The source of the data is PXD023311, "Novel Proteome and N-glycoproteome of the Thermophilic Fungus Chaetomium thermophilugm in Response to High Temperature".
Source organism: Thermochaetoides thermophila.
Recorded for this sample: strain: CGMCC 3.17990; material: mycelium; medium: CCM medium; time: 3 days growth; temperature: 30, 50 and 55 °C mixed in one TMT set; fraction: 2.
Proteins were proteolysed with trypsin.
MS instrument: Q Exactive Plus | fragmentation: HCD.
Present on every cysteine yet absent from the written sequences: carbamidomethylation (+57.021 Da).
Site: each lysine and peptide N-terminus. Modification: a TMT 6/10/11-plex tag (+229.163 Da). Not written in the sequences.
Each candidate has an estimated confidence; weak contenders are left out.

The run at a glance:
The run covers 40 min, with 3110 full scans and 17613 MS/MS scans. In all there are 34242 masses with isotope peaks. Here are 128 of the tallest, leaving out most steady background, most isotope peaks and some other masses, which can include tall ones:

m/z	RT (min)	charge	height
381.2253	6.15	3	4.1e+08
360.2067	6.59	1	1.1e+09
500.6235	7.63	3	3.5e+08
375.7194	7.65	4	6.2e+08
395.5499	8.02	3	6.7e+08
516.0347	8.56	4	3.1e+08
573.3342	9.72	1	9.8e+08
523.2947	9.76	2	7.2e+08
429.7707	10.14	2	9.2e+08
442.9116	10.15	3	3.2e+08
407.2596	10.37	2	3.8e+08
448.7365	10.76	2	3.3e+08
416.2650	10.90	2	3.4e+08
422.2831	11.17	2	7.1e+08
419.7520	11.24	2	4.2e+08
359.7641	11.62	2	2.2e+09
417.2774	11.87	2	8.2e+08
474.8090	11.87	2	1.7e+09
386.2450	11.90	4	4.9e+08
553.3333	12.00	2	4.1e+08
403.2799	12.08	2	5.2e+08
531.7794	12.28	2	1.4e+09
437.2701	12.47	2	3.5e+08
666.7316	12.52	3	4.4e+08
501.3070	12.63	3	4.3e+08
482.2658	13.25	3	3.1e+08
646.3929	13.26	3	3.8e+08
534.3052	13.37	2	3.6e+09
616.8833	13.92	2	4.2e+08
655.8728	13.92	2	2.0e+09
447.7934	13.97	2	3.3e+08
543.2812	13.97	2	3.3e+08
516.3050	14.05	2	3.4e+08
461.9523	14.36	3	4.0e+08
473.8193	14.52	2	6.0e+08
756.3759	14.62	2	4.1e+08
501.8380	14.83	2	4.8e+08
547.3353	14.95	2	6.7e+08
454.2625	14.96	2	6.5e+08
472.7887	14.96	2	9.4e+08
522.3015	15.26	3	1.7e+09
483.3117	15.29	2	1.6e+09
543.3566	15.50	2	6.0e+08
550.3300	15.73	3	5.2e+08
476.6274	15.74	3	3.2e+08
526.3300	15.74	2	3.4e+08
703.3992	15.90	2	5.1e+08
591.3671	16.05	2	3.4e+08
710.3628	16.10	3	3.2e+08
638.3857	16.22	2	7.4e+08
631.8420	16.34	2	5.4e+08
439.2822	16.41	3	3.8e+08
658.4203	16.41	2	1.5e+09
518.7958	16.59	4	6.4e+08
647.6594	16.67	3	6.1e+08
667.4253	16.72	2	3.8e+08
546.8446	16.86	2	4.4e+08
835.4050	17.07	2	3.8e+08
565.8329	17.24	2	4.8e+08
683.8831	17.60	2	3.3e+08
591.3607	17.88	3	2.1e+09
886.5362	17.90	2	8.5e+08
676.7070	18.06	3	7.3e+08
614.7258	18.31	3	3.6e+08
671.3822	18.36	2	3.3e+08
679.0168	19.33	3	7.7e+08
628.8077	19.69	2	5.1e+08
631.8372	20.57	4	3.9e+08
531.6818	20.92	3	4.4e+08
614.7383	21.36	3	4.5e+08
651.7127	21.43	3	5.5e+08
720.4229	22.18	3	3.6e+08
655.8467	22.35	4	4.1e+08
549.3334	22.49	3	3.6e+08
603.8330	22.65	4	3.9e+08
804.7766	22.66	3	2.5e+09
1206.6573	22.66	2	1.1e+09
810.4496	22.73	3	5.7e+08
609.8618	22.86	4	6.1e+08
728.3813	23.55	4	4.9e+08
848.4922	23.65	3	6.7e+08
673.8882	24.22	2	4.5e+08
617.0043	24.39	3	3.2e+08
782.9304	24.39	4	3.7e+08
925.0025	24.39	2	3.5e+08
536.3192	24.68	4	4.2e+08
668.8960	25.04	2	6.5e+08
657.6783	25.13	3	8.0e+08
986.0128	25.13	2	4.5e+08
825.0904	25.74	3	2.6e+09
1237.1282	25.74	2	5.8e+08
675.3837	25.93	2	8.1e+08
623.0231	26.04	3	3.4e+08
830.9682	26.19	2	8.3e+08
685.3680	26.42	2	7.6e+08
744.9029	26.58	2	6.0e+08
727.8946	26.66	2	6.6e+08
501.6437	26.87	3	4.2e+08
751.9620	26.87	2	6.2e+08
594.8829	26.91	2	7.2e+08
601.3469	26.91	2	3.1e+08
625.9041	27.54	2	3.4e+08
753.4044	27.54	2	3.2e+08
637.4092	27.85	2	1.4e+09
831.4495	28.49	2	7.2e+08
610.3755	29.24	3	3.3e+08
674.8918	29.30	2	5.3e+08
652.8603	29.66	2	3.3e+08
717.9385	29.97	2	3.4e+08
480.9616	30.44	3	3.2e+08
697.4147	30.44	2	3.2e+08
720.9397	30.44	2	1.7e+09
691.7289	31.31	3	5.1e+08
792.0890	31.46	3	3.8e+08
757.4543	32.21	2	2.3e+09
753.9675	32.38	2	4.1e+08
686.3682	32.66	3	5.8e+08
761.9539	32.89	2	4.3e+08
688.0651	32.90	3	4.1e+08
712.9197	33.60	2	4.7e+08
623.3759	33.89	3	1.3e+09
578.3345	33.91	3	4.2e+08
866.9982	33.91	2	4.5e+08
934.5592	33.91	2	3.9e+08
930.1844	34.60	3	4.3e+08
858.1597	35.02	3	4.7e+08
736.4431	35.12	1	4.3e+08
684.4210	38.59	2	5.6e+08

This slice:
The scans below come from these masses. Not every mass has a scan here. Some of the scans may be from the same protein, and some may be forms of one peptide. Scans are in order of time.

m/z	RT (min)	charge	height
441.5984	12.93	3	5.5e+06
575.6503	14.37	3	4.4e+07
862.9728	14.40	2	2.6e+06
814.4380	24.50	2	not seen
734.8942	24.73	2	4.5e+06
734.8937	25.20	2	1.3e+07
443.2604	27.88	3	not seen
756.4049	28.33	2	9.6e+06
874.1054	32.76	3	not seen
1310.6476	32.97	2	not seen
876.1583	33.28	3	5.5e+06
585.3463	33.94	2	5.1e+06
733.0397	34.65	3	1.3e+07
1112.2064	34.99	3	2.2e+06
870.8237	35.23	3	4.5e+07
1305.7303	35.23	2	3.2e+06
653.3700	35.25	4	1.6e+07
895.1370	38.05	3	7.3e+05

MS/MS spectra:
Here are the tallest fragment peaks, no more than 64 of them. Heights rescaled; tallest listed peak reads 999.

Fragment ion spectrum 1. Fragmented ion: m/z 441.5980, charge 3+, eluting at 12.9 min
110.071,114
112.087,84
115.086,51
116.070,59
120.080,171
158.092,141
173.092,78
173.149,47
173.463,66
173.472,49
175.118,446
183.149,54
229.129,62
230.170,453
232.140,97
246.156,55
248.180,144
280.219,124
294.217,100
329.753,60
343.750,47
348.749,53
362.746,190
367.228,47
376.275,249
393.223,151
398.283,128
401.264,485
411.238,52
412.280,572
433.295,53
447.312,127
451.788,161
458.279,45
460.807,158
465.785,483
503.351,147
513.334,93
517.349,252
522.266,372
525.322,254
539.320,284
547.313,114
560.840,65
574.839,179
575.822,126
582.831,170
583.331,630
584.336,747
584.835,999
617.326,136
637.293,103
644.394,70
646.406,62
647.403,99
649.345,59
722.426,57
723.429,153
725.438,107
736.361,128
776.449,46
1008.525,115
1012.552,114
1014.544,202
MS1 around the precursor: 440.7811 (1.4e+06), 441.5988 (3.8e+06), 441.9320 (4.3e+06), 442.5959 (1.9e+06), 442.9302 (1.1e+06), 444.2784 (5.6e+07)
Peptide candidates:
1. KVDEFAR [confident, 99%]
From: Uncharacterized protein (CTHT_0063650, G0SEG3, Chaetomium thermophilum)
Identified fragments:
  112.09 imm R-NH3
  120.08 imm F
  158.09 y1-NH3+
  175.12 y1+
  229.13 y2-NH3+
  230.17 intact tag
  246.16 y2+
  294.22 b1++
  343.75 b2++
  393.22 y3+
  401.26 b3++
  465.79 b4++
  522.27 y4+
  539.32 b5++
  574.84 b6++
  637.29 y5+
  736.36 y6+

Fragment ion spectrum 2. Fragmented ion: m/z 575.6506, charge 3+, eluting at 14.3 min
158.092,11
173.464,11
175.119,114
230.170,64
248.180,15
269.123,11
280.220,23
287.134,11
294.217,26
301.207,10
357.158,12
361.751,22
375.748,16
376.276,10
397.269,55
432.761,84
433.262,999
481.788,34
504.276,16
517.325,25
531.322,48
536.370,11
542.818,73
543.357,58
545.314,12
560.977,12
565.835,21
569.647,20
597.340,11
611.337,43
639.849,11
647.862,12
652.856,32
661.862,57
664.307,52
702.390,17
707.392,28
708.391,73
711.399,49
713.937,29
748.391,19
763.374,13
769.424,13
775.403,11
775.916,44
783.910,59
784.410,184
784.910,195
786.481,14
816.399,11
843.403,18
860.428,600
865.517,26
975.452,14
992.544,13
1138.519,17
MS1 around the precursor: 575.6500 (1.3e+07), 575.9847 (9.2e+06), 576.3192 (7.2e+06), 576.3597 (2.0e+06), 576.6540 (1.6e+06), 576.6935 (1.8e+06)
Peptide candidates:
1. KYDPVCTVER [confident, 99%]
From: Uncharacterized protein (CTHT_0045800, G0S9G5, Chaetomium thermophilum)
Identified fragments:
  158.09 y1-NH3+
  175.12 y1+
  230.17 intact tag
  287.13 y2-NH3+
  294.22 b1++
  357.16 int. PVC
  375.75 b2++
  433.26 b3++
  481.79 b4++
  504.28 y4+
  531.32 b5++
  569.65 parent-H2O+++
  611.34 b6++
  652.86 b7-H2O++
  661.86 b7++
  664.31 y5+
  702.39 b8-H2O++
  711.40 b8++
  763.37 y6+
  775.92 b9++
  843.40 y7-NH3+
  860.43 y7+
  865.52 b3+
  975.45 y8+
  1138.52 y9+

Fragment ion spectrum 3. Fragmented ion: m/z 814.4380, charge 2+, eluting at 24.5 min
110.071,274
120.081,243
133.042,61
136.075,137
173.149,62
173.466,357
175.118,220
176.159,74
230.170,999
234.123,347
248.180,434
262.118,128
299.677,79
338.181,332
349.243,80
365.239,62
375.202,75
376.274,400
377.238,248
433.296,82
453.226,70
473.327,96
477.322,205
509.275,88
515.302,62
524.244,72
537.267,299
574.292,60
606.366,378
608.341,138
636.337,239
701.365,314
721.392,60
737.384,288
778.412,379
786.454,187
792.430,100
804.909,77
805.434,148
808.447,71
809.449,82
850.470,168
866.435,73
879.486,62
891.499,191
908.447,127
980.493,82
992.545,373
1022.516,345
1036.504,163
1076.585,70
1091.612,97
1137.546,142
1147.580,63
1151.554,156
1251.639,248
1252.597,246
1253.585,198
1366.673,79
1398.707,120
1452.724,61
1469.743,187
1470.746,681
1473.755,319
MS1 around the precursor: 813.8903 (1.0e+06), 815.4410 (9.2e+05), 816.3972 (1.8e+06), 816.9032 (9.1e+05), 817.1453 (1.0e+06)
Peptide candidates:
1. FCVTLGDETK [confident, 99%]
From: Tyrosine specific protein phosphatases domain-containing protein (CTHT_0038010, G0S893, Chaetomium thermophilum)
Identified fragments:
  120.08 imm F
  133.04 imm C(cam)
  230.17 intact tag
  349.24 a1+
  376.27 y1+
  377.24 b1+
  477.32 y2+
  509.28 a2+
  537.27 b2+
  606.37 y3+
  608.34 a3+
  636.34 b3+
  721.39 y4+
  737.38 b4+
  778.41 y5+
  805.43 parent-H2O++
  850.47 b5+
  891.50 y6+
  992.55 y7+
  1022.52 b7+
  1091.61 y8+
  1151.55 b8+
  1251.64 y9+
  1252.60 b9+

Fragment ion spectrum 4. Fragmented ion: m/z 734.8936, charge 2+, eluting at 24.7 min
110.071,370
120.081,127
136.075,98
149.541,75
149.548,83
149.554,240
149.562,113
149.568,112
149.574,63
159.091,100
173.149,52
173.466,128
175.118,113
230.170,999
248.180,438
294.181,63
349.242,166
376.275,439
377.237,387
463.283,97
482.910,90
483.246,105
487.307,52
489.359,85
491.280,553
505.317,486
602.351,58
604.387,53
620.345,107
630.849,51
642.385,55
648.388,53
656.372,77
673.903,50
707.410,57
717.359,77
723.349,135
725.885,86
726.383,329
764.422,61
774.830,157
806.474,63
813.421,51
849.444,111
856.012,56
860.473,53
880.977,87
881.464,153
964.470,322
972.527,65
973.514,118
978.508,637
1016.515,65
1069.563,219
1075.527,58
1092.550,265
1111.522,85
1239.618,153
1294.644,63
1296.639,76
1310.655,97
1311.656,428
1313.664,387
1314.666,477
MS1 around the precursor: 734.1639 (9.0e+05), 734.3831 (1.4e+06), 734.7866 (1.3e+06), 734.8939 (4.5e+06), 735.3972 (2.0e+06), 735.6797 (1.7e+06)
Peptide candidates:
1. FNPFNDQ[Deamidated]K [confident, 99%]
From: alpha-amylase (CTHT_0020660, G0S3D9, Chaetomium thermophilum)
Identified fragments:
  120.08 imm F
  230.17 intact tag
  349.24 a1+
  376.28 y1+
  377.24 b1+
  463.28 a2+
  487.31 y2-H2O+
  491.28 b2+
  505.32 y2+
  620.35 y3+
  717.36 y4-NH3+
  725.89 parent-H2O++
  726.38 parent-NH3++
  849.44 b5+
  964.47 b6+
  978.51 y6+
  1075.53 y7-NH3+
  1092.55 y7+

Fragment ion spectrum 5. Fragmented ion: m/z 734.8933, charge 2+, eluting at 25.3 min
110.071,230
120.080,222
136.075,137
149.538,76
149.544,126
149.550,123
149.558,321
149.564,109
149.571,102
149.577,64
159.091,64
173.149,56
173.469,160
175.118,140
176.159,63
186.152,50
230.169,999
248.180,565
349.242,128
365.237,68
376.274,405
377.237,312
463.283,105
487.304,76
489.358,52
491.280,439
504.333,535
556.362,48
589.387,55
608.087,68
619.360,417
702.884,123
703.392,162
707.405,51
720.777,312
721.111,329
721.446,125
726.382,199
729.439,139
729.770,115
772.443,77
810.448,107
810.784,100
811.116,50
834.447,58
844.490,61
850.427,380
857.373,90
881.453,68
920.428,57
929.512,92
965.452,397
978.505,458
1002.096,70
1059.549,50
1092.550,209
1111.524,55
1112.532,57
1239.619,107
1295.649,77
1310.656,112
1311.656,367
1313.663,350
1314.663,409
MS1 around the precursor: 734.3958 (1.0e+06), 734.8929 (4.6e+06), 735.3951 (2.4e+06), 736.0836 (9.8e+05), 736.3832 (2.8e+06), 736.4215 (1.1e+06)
The same precursor as scan 4. A modification may sit on another residue here, which would move the fragments between the two sites. Recurring here: scan 4's b1+, b2+, y1+, y6+ and y7+.
Peptide candidates:
1. FNPFN[Deamidated]DQK [confident, 99%]
From: alpha-amylase (CTHT_0020660, G0S3D9, Chaetomium thermophilum)
Identified fragments:
  120.08 imm F
  230.17 intact tag
  349.24 a1+
  376.27 y1+
  377.24 b1+
  463.28 a2+
  487.30 y2-NH3+
  491.28 b2+
  504.33 y2+
  619.36 y3+
  726.38 parent-NH3++
  850.43 b5+
  881.45 y5+
  965.45 b6+
  978.51 y6+
  1092.55 y7+

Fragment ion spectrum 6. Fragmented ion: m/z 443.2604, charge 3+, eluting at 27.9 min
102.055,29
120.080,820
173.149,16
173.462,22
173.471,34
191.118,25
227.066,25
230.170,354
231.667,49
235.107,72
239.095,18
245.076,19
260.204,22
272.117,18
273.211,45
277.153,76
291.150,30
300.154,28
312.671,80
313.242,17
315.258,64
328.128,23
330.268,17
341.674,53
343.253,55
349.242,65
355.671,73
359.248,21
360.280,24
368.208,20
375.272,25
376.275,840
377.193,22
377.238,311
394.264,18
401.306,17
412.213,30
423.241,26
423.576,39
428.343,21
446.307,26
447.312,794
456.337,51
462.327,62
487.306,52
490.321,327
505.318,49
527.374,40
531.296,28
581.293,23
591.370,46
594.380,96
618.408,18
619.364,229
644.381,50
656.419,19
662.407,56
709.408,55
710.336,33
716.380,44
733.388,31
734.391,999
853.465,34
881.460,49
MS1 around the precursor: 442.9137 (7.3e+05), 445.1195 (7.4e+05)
Peptide candidates:
1. FIEDFAK [confident, 99%]
From: phosphoserine transaminase (CTHT_0028130, G0S7H2, Chaetomium thermophilum)
Identified fragments:
  102.06 imm E
  120.08 imm F
  227.07 int. ED-H2O
  230.17 intact tag
  245.08 int. ED
  349.24 a1+
  359.25 y1-NH3+
  376.28 y1+
  377.24 b1+
  447.31 y2+
  462.33 a2+
  490.32 b2+
  591.37 a3+
  594.38 y3+
  619.36 b3+
  709.41 y4+
  716.38 b4-H2O+
  734.39 b4+
  853.47 a5+
  881.46 b5+

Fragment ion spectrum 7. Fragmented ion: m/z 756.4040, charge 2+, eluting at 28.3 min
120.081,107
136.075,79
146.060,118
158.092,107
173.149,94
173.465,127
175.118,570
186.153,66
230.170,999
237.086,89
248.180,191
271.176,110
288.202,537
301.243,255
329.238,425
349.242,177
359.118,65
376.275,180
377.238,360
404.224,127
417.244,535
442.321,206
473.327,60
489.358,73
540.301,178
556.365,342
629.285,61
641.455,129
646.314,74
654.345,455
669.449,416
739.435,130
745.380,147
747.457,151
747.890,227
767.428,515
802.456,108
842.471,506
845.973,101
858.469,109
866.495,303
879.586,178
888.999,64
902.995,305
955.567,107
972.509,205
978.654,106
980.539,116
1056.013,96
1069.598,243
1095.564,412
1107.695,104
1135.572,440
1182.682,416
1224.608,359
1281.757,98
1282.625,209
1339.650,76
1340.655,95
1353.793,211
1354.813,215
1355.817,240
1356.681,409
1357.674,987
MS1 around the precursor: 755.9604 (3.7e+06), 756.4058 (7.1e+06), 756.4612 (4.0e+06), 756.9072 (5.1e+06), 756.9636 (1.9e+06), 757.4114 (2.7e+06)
Peptide candidates:
1. FYNIVNDELR [confident, 99%]
From: aldehyde dehydrogenase (NAD(+)) (CTHT_0001500, G0RZ29, Chaetomium thermophilum)
Identified fragments:
  120.08 imm F
  136.08 imm Y
  158.09 y1-NH3+
  175.12 y1+
  230.17 intact tag
  271.18 y2-NH3+
  288.20 y2+
  349.24 a1+
  359.12 int. NDE
  377.24 b1+
  417.24 y3+
  540.30 b2+
  629.29 y5-NH3+
  646.31 y5+
  654.35 b3+
  739.44 a4+
  745.38 y6+
  747.89 parent-NH3++
  767.43 b4+
  858.47 y7+
  866.50 b5+
  972.51 y8+
  980.54 b6+
  1095.56 b7+
  1135.57 y9+
  1224.61 b8+

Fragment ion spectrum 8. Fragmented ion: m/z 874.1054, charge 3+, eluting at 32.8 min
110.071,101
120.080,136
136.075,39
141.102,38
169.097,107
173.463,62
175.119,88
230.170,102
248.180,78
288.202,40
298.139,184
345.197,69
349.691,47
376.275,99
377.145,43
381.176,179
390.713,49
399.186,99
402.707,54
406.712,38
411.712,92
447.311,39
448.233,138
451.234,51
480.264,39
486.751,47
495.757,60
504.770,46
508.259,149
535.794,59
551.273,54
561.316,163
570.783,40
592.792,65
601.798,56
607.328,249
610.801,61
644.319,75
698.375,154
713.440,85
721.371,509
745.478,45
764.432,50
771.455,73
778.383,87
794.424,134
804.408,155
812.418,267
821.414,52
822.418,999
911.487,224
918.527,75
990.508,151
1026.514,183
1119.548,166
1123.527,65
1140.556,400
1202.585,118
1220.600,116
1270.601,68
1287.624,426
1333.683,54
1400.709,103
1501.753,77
Peptide candidates:
1. DYVNTPAETLFNDVNHLCLR [confident, 99%]
From: alpha-amylase (CTHT_0020660, G0S3D9, Chaetomium thermophilum)
Identified fragments:
  110.07 imm H
  120.08 imm F
  136.08 imm Y
  141.10 int. PA-CO
  169.10 int. PA
  175.12 y1+
  230.17 intact tag
  288.20 y2+
  298.14 int. PAE
  345.20 b1+
  349.69 y5++
  377.15 int. FND
  399.19 int. TPAE
  406.71 y6++
  448.23 y3+
  480.26 a2+
  508.26 b2+
  561.32 y4+
  570.78 y9++
  607.33 b3+
  644.32 y10++
  698.38 y5+
  721.37 b4+
  794.42 a5+
  804.41 b5-H2O+
  812.42 y6+
  822.42 b5+
  911.49 y7+
  990.51 b7+
  1026.51 y8+
  1119.55 b8+
  1123.53 y9-NH3+
  1140.56 y9+
  1202.59 b9-H2O+
  1220.60 b9+
  1270.60 y10-NH3+
  1287.62 y10+
  1333.68 b10+
  1400.71 y11+
  1501.75 y12+

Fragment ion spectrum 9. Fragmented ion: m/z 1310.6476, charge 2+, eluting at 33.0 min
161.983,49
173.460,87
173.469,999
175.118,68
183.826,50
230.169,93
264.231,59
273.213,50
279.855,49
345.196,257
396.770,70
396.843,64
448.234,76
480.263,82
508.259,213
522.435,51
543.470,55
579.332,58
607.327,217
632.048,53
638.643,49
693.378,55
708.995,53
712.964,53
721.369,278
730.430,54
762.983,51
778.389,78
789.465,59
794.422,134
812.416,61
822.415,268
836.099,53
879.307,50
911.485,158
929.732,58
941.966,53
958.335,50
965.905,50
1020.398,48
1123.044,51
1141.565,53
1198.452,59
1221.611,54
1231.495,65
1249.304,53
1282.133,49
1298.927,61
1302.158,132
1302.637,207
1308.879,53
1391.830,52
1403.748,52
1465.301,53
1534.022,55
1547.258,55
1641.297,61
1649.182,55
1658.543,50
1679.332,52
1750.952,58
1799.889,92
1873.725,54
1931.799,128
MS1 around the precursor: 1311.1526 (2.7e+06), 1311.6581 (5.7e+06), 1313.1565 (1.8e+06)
Same neutral mass as scan 8, at another charge and at about the same time. Shared peaks include scan 8's b2+, b3+, b4+, b5+, y1+, y3+, y6+ and y7+.
Peptide candidates:
1. DYVNTPAETLFNDVNHLCLR [probable, 90%]
From: alpha-amylase (CTHT_0020660, G0S3D9, Chaetomium thermophilum)
Identified fragments:
  175.12 y1+
  230.17 intact tag
  345.20 b1+
  448.23 y3+
  480.26 a2+
  508.26 b2+
  579.33 a3+
  607.33 b3+
  693.38 a4+
  721.37 b4+
  794.42 a5+
  812.42 y6+
  822.42 b5+
  911.49 y7+

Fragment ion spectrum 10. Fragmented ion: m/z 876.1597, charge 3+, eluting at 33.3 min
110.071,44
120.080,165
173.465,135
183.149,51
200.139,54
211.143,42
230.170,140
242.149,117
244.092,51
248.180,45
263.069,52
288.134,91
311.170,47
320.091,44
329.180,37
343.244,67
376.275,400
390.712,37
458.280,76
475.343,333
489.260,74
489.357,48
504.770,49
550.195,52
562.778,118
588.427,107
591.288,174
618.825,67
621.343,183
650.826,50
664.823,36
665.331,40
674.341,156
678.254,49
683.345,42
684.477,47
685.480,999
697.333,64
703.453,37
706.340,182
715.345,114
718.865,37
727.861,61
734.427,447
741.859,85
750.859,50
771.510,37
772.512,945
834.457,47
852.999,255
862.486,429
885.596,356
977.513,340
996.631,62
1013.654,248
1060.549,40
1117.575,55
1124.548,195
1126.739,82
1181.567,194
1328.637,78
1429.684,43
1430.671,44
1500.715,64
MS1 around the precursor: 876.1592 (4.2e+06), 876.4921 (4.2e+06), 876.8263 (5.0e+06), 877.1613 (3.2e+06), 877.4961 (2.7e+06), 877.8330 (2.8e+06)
Peptide candidates:
1. LDYIQDM[Oxidation]GFTAIQISPIVK [confident, 99%]
From: alpha-amylase (CTHT_0020660, G0S3D9, Chaetomium thermophilum)
Identified fragments:
  120.08 imm F
  183.15 int. PI-CO
  211.14 int. PI
  230.17 intact tag
  242.15 int. IQ
  244.09 int. QD
  263.07 int. DM[Oxidation]
  311.17 int. QIS-H2O
  320.09 int. DM[Oxidation]G
  329.18 int. QIS
  343.24 y4++
  376.28 y1+
  458.28 b2+
  475.34 y2+
  588.43 y3+
  621.34 b3+
  685.48 y4+
  734.43 b4+
  772.51 y5+
  862.49 b5+
  885.60 y6+
  977.51 b6+
  996.63 y7-NH3+
  1013.65 y7+
  1060.55 b7-CH4SO+
  1117.58 b8-CH4SO+
  1124.55 b7+
  1126.74 y8+
  1181.57 b8+
  1328.64 b9+
  1429.68 b10+
  1500.72 b11+

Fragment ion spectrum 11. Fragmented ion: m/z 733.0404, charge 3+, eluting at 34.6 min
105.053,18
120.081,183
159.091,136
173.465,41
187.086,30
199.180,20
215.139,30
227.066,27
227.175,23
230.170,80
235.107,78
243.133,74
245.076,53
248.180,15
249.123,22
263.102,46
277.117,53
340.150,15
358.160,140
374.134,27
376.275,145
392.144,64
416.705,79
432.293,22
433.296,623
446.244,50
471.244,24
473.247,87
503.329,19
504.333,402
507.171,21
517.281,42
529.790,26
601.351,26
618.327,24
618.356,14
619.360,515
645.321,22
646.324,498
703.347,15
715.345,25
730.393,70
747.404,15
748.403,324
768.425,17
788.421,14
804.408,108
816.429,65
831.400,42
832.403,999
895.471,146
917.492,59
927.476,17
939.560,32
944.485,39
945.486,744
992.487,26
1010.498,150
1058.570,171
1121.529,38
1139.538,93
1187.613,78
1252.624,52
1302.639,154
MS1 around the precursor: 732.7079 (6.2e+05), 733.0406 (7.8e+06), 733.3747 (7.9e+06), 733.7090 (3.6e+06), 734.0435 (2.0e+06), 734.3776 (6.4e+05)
Peptide candidates:
1. TDAEWILEDFEDAGK [confident, 99%]
From: Putative aspergillopepsin protein (CTHT_0055550, G0SC15, Chaetomium thermophilum)
Identified fragments:
  120.08 imm F
  159.09 imm W
  199.18 int. IL-CO
  215.14 int. LE-CO
  227.07 int. ED-H2O
  227.18 int. IL
  230.17 intact tag
  235.11 int. DF-CO
  243.13 int. LE
  245.08 int. ED
  249.12 int. FE-CO
  263.10 int. DF
  277.12 int. FE
  340.15 int. LED-H2O
  358.16 int. LED
  374.13 int. EDF-H2O
  376.28 y1+
  392.14 int. EDF
  433.30 y2+
  446.24 b2+
  471.24 int. ILED
  504.33 y3+
  507.17 int. DFED
  517.28 b3+
  601.35 y4-H2O+
  618.33 a4+
  619.36 y4+
  646.32 b4+
  730.39 y5-H2O+
  748.40 y5+
  804.41 a5+
  832.40 b5+
  895.47 y6+
  917.49 a6+
  927.48 b6-H2O+
  945.49 b6+
  992.49 y7-H2O+
  1010.50 y7+
  1058.57 b7+
  1121.53 y8-H2O+
  1139.54 y8+
  1187.61 b8+
  1252.62 y9+
  1302.64 b9+

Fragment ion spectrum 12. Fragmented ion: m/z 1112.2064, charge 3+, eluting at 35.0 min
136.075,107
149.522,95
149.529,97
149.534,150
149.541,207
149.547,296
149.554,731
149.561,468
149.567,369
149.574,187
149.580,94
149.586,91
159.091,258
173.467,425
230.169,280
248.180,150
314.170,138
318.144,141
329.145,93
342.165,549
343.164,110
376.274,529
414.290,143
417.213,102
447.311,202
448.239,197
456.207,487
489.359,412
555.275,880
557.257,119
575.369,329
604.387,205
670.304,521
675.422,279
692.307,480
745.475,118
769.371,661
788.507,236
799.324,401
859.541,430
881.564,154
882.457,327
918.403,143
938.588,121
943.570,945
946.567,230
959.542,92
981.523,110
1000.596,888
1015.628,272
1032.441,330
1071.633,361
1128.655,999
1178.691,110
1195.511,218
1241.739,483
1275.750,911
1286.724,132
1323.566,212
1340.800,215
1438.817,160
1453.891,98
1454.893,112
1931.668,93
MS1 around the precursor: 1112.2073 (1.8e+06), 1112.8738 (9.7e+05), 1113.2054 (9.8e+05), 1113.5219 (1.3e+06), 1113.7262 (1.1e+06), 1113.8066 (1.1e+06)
Peptide candidates:
1. W[Dioxidation]EDPENYQNCWLYPYGVALADLK [probable, 90%]
From: alpha-amylase (CTHT_0020660, G0S3D9, Chaetomium thermophilum)
Identified fragments:
  136.08 imm Y
  159.09 imm W
  230.17 intact tag
  318.14 int. PYG
  376.27 y1+
  417.21 int. PYGV
  448.24 b1+
  489.36 y2+
  604.39 y3+
  675.42 y4+
  692.31 b3+
  788.51 y5+
  859.54 y6+
  918.40 b5+
  1015.63 y8+
  1032.44 b6+
  1178.69 y9+
  1195.51 b7+
  1275.75 y10+
  1323.57 b8+
  1438.82 y11+

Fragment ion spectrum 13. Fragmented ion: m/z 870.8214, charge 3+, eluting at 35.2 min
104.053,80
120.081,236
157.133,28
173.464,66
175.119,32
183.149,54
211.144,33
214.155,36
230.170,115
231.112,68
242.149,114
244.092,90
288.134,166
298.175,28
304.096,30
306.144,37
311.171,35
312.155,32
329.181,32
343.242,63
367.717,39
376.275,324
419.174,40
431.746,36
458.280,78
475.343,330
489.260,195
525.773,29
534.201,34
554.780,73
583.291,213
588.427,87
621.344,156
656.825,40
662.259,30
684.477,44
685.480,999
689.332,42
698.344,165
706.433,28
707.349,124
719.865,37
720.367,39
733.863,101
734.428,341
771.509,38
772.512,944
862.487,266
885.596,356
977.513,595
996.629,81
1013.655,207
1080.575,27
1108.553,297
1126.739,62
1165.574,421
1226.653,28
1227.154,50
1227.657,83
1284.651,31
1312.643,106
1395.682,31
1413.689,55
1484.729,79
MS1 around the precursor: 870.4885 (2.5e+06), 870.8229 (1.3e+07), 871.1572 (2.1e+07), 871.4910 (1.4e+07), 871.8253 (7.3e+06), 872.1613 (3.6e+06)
Compared with scan 10, the neutral mass is about 16.01 Da lighter. Recurring here: scan 10's y2+, y3+, y4+, y4++, y5+, y6+, y7+ and y8+. Moved by the same mass: scan 10's b7+ to 1108.55, b8+ to 1165.57, b9+ to 1312.64, b10+ to 1413.69, b11+ to 1484.73.
Peptide candidates:
1. LDYIQDMGFTAIQISPIVK [confident, 99%]
From: alpha-amylase (CTHT_0020660, G0S3D9, Chaetomium thermophilum)
Identified fragments:
  104.05 imm M
  120.08 imm F
  183.15 int. PI-CO
  211.14 int. PI
  214.16 int. IQ-CO
  230.17 intact tag
  242.15 int. IQ
  244.09 int. QD
  288.13 int. GFT-H2O
  298.18 int. ISP
  304.10 int. DMG
  306.14 int. GFT
  311.17 int. QIS-H2O
  329.18 int. QIS
  343.24 y4++
  376.28 y1+
  458.28 b2+
  475.34 y2+
  588.43 y3+
  621.34 b3+
  685.48 y4+
  706.43 a4+
  734.43 b4+
  772.51 y5+
  862.49 b5+
  885.60 y6+
  977.51 b6+
  996.63 y7-NH3+
  1013.66 y7+
  1108.55 b7+
  1126.74 y8+
  1165.57 b8+
  1284.65 a9+
  1312.64 b9+
  1395.68 b10-H2O+
  1413.69 b10+
  1484.73 b11+

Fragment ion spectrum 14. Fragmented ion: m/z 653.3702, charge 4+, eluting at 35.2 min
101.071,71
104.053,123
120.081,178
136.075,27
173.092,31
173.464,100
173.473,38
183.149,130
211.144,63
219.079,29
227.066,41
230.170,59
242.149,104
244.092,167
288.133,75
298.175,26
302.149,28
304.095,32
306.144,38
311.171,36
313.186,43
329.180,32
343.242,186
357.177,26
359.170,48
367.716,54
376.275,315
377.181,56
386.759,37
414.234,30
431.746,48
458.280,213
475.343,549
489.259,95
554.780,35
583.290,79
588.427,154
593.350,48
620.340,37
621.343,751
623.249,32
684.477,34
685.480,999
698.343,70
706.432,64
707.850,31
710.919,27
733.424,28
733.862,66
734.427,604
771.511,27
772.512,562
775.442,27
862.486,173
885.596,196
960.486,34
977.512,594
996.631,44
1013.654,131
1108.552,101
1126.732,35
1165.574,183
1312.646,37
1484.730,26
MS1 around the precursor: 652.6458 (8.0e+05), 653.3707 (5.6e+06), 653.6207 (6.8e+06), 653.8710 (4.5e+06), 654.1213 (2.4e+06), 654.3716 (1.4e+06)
The same neutral mass as scan 13, at another charge and at about the same time. The peaks in common include that scan's y2+, y3+, y4+, y4++, y5+, y6+, y7+ and y8+.
Peptide candidates:
1. LDYIQDMGFTAIQISPIVK [confident, 99%]
From: alpha-amylase (CTHT_0020660, G0S3D9, Chaetomium thermophilum)
Identified fragments:
  101.07 imm Q
  104.05 imm M
  120.08 imm F
  136.08 imm Y
  173.09 int. TA
  183.15 int. PI-CO
  211.14 int. PI
  230.17 intact tag
  242.15 int. IQ
  244.09 int. QD
  288.13 int. GFT-H2O
  298.18 int. ISP
  304.10 int. DMG
  306.14 int. GFT
  311.17 int. QIS-H2O
  313.19 int. AIQ
  329.18 int. QIS
  343.24 y4++
  357.18 int. IQD
  376.28 y1+
  377.18 int. GFTA
  386.76 y5++
  414.23 int. TAIQ
  458.28 b2+
  475.34 y2+
  588.43 y3+
  593.35 a3+
  621.34 b3+
  685.48 y4+
  706.43 a4+
  734.43 b4+
  772.51 y5+
  862.49 b5+
  885.60 y6+
  960.49 b6-NH3+
  977.51 b6+
  996.63 y7-NH3+
  1013.65 y7+
  1108.55 b7+
  1126.73 y8+
  1165.57 b8+
  1312.65 b9+
  1484.73 b11+

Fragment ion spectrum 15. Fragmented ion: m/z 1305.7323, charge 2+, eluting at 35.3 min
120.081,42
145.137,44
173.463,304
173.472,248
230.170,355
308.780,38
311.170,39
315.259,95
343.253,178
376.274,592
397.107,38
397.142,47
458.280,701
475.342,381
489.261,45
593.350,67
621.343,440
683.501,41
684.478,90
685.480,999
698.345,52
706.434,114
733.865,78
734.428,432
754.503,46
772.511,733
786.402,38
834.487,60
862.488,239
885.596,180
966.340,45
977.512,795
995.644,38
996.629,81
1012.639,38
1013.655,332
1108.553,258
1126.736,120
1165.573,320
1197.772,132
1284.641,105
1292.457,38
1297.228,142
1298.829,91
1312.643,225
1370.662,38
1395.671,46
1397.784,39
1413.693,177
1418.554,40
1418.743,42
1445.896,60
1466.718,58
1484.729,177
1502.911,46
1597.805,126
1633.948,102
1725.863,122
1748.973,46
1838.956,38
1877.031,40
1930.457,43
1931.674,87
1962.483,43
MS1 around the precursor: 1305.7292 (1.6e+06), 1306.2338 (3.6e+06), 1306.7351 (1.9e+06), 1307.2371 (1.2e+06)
The same neutral mass as scan 14, at another charge and at about the same time. The peaks in common include scan 14's b11+, y1+, y2+, y4+, y5+, y6+, y7+ and y8+.
Peptide candidates:
1. LDYIQDMGFTAIQISPIVK [confident, 99%]
From: alpha-amylase (CTHT_0020660, G0S3D9, Chaetomium thermophilum)
Identified fragments:
  120.08 imm F
  230.17 intact tag
  315.26 a1+
  343.25 b1+
  376.27 y1+
  458.28 b2+
  475.34 y2+
  593.35 a3+
  621.34 b3+
  685.48 y4+
  706.43 a4+
  734.43 b4+
  754.50 y5-H2O+
  772.51 y5+
  834.49 a5+
  862.49 b5+
  885.60 y6+
  977.51 b6+
  995.64 y7-H2O+
  996.63 y7-NH3+
  1013.66 y7+
  1108.55 b7+
  1126.74 y8+
  1165.57 b8+
  1197.77 y9+
  1284.64 a9+
  1297.23 parent-NH3++
  1298.83 y10+
  1312.64 b9+
  1395.67 b10-H2O+
  1413.69 b10+
  1445.90 y11+
  1466.72 b11-H2O+
  1484.73 b11+
  1502.91 y12+
  1597.81 b12+
  1633.95 y13+
  1725.86 b13+
  1748.97 y14+
  1838.96 b14+
  1877.03 y15+

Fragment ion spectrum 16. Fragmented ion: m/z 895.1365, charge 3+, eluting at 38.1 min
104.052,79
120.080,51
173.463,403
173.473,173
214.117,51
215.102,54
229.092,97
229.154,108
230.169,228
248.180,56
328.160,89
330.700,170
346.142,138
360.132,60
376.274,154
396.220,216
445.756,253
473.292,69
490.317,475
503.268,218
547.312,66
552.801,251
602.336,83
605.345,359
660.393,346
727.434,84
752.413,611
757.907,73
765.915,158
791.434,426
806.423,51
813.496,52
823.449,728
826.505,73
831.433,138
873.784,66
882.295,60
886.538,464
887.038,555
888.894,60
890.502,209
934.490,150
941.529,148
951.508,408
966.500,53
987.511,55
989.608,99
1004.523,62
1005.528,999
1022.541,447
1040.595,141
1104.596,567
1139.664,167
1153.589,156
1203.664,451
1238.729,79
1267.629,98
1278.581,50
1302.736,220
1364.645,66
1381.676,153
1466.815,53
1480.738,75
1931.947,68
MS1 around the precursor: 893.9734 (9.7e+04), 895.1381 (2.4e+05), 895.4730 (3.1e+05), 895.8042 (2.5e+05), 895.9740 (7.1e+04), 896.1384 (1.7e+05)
Peptide candidates:
1. GM[Oxidation]LLMVDVVVNNMAQAFDNK [confident, 99%]
From: alpha-amylase (CTHT_0020660, G0S3D9, Chaetomium thermophilum)
Identified fragments:
  104.05 imm M
  120.08 imm F
  214.12 int. VN
  215.10 int. VD
  229.09 int. NN
  230.17 intact tag
  328.16 int. VNN
  346.14 int. MVD
  360.13 int. NNM
  376.27 y1+
  473.29 y2-NH3+
  490.32 y2+
  503.27 y7-NH3++
  547.31 b3+
  605.35 y3+
  660.39 b4+
  727.43 b5-CH4SO+
  752.41 y4+
  791.43 b5+
  806.42 y5-NH3+
  823.45 y5+
  826.51 b6-CH4SO+
  831.43 y13-NH3++
  890.50 b6+
  941.53 b7-CH4SO+
  951.51 y6+
  987.51 b7-H2O+
  1005.53 b7+
  1022.54 y7+
  1040.60 b8-CH4SO+
  1104.60 b8+
  1139.66 b9-CH4SO+
  1153.59 y8+
  1203.66 b9+
  1238.73 b10-CH4SO+
  1267.63 y9+
  1302.74 b10+
  1364.65 y10-NH3+
  1381.68 y10+
  1466.82 b12-CH4SO+
  1480.74 y11+

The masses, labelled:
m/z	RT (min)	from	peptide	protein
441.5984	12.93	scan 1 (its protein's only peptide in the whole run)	KVDEFAR	Uncharacterized protein (G0SEG3) (rests on one peptide)
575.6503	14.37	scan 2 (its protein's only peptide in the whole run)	KYDPVCTVER	Uncharacterized protein (G0S9G5) (rests on one peptide)
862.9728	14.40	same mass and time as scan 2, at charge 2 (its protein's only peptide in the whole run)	KYDPVCTVER	Uncharacterized protein (G0S9G5) (rests on one peptide)
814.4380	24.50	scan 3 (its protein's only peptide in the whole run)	FCVTLGDETK	Tyrosine specific protein phosphatases domain-containing protein (G0S893) (rests on one peptide)
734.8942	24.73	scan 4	FNPFNDQ[Deamidated]K	alpha-amylase (G0S3D9)
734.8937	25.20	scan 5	FNPFN[Deamidated]DQK	alpha-amylase (G0S3D9)
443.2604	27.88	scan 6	FIEDFAK	phosphoserine transaminase (G0S7H2)
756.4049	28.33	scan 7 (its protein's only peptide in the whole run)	FYNIVNDELR	aldehyde dehydrogenase (NAD(+)) (G0RZ29) (rests on one peptide)
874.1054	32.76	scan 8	DYVNTPAETLFNDVNHLCLR	alpha-amylase (G0S3D9)
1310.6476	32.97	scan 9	DYVNTPAETLFNDVNHLCLR	alpha-amylase (G0S3D9)
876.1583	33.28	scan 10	LDYIQDM[Oxidation]GFTAIQISPIVK	alpha-amylase (G0S3D9)
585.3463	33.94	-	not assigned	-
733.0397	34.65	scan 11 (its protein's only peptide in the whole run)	TDAEWILEDFEDAGK	Putative aspergillopepsin protein (G0SC15) (rests on one peptide)
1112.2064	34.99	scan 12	W[Dioxidation]EDPENYQNCWLYPYGVALADLK	alpha-amylase (G0S3D9)
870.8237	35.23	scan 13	LDYIQDMGFTAIQISPIVK	alpha-amylase (G0S3D9)
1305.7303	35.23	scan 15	LDYIQDMGFTAIQISPIVK	alpha-amylase (G0S3D9)
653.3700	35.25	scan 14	LDYIQDMGFTAIQISPIVK	alpha-amylase (G0S3D9)
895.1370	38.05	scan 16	GM[Oxidation]LLMVDVVVNNMAQAFDNK	alpha-amylase (G0S3D9)

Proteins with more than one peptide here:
- Scans 4, 5, 8, 9, 10, 12, 13, 14, 15 and 16: 5 peptides of alpha-amylase (CTHT_0020660, G0S3D9, Chaetomium thermophilum). These scans cover residues 69-87, 131-150, 160-167, 178-200 and 401-420 of its 533 residues.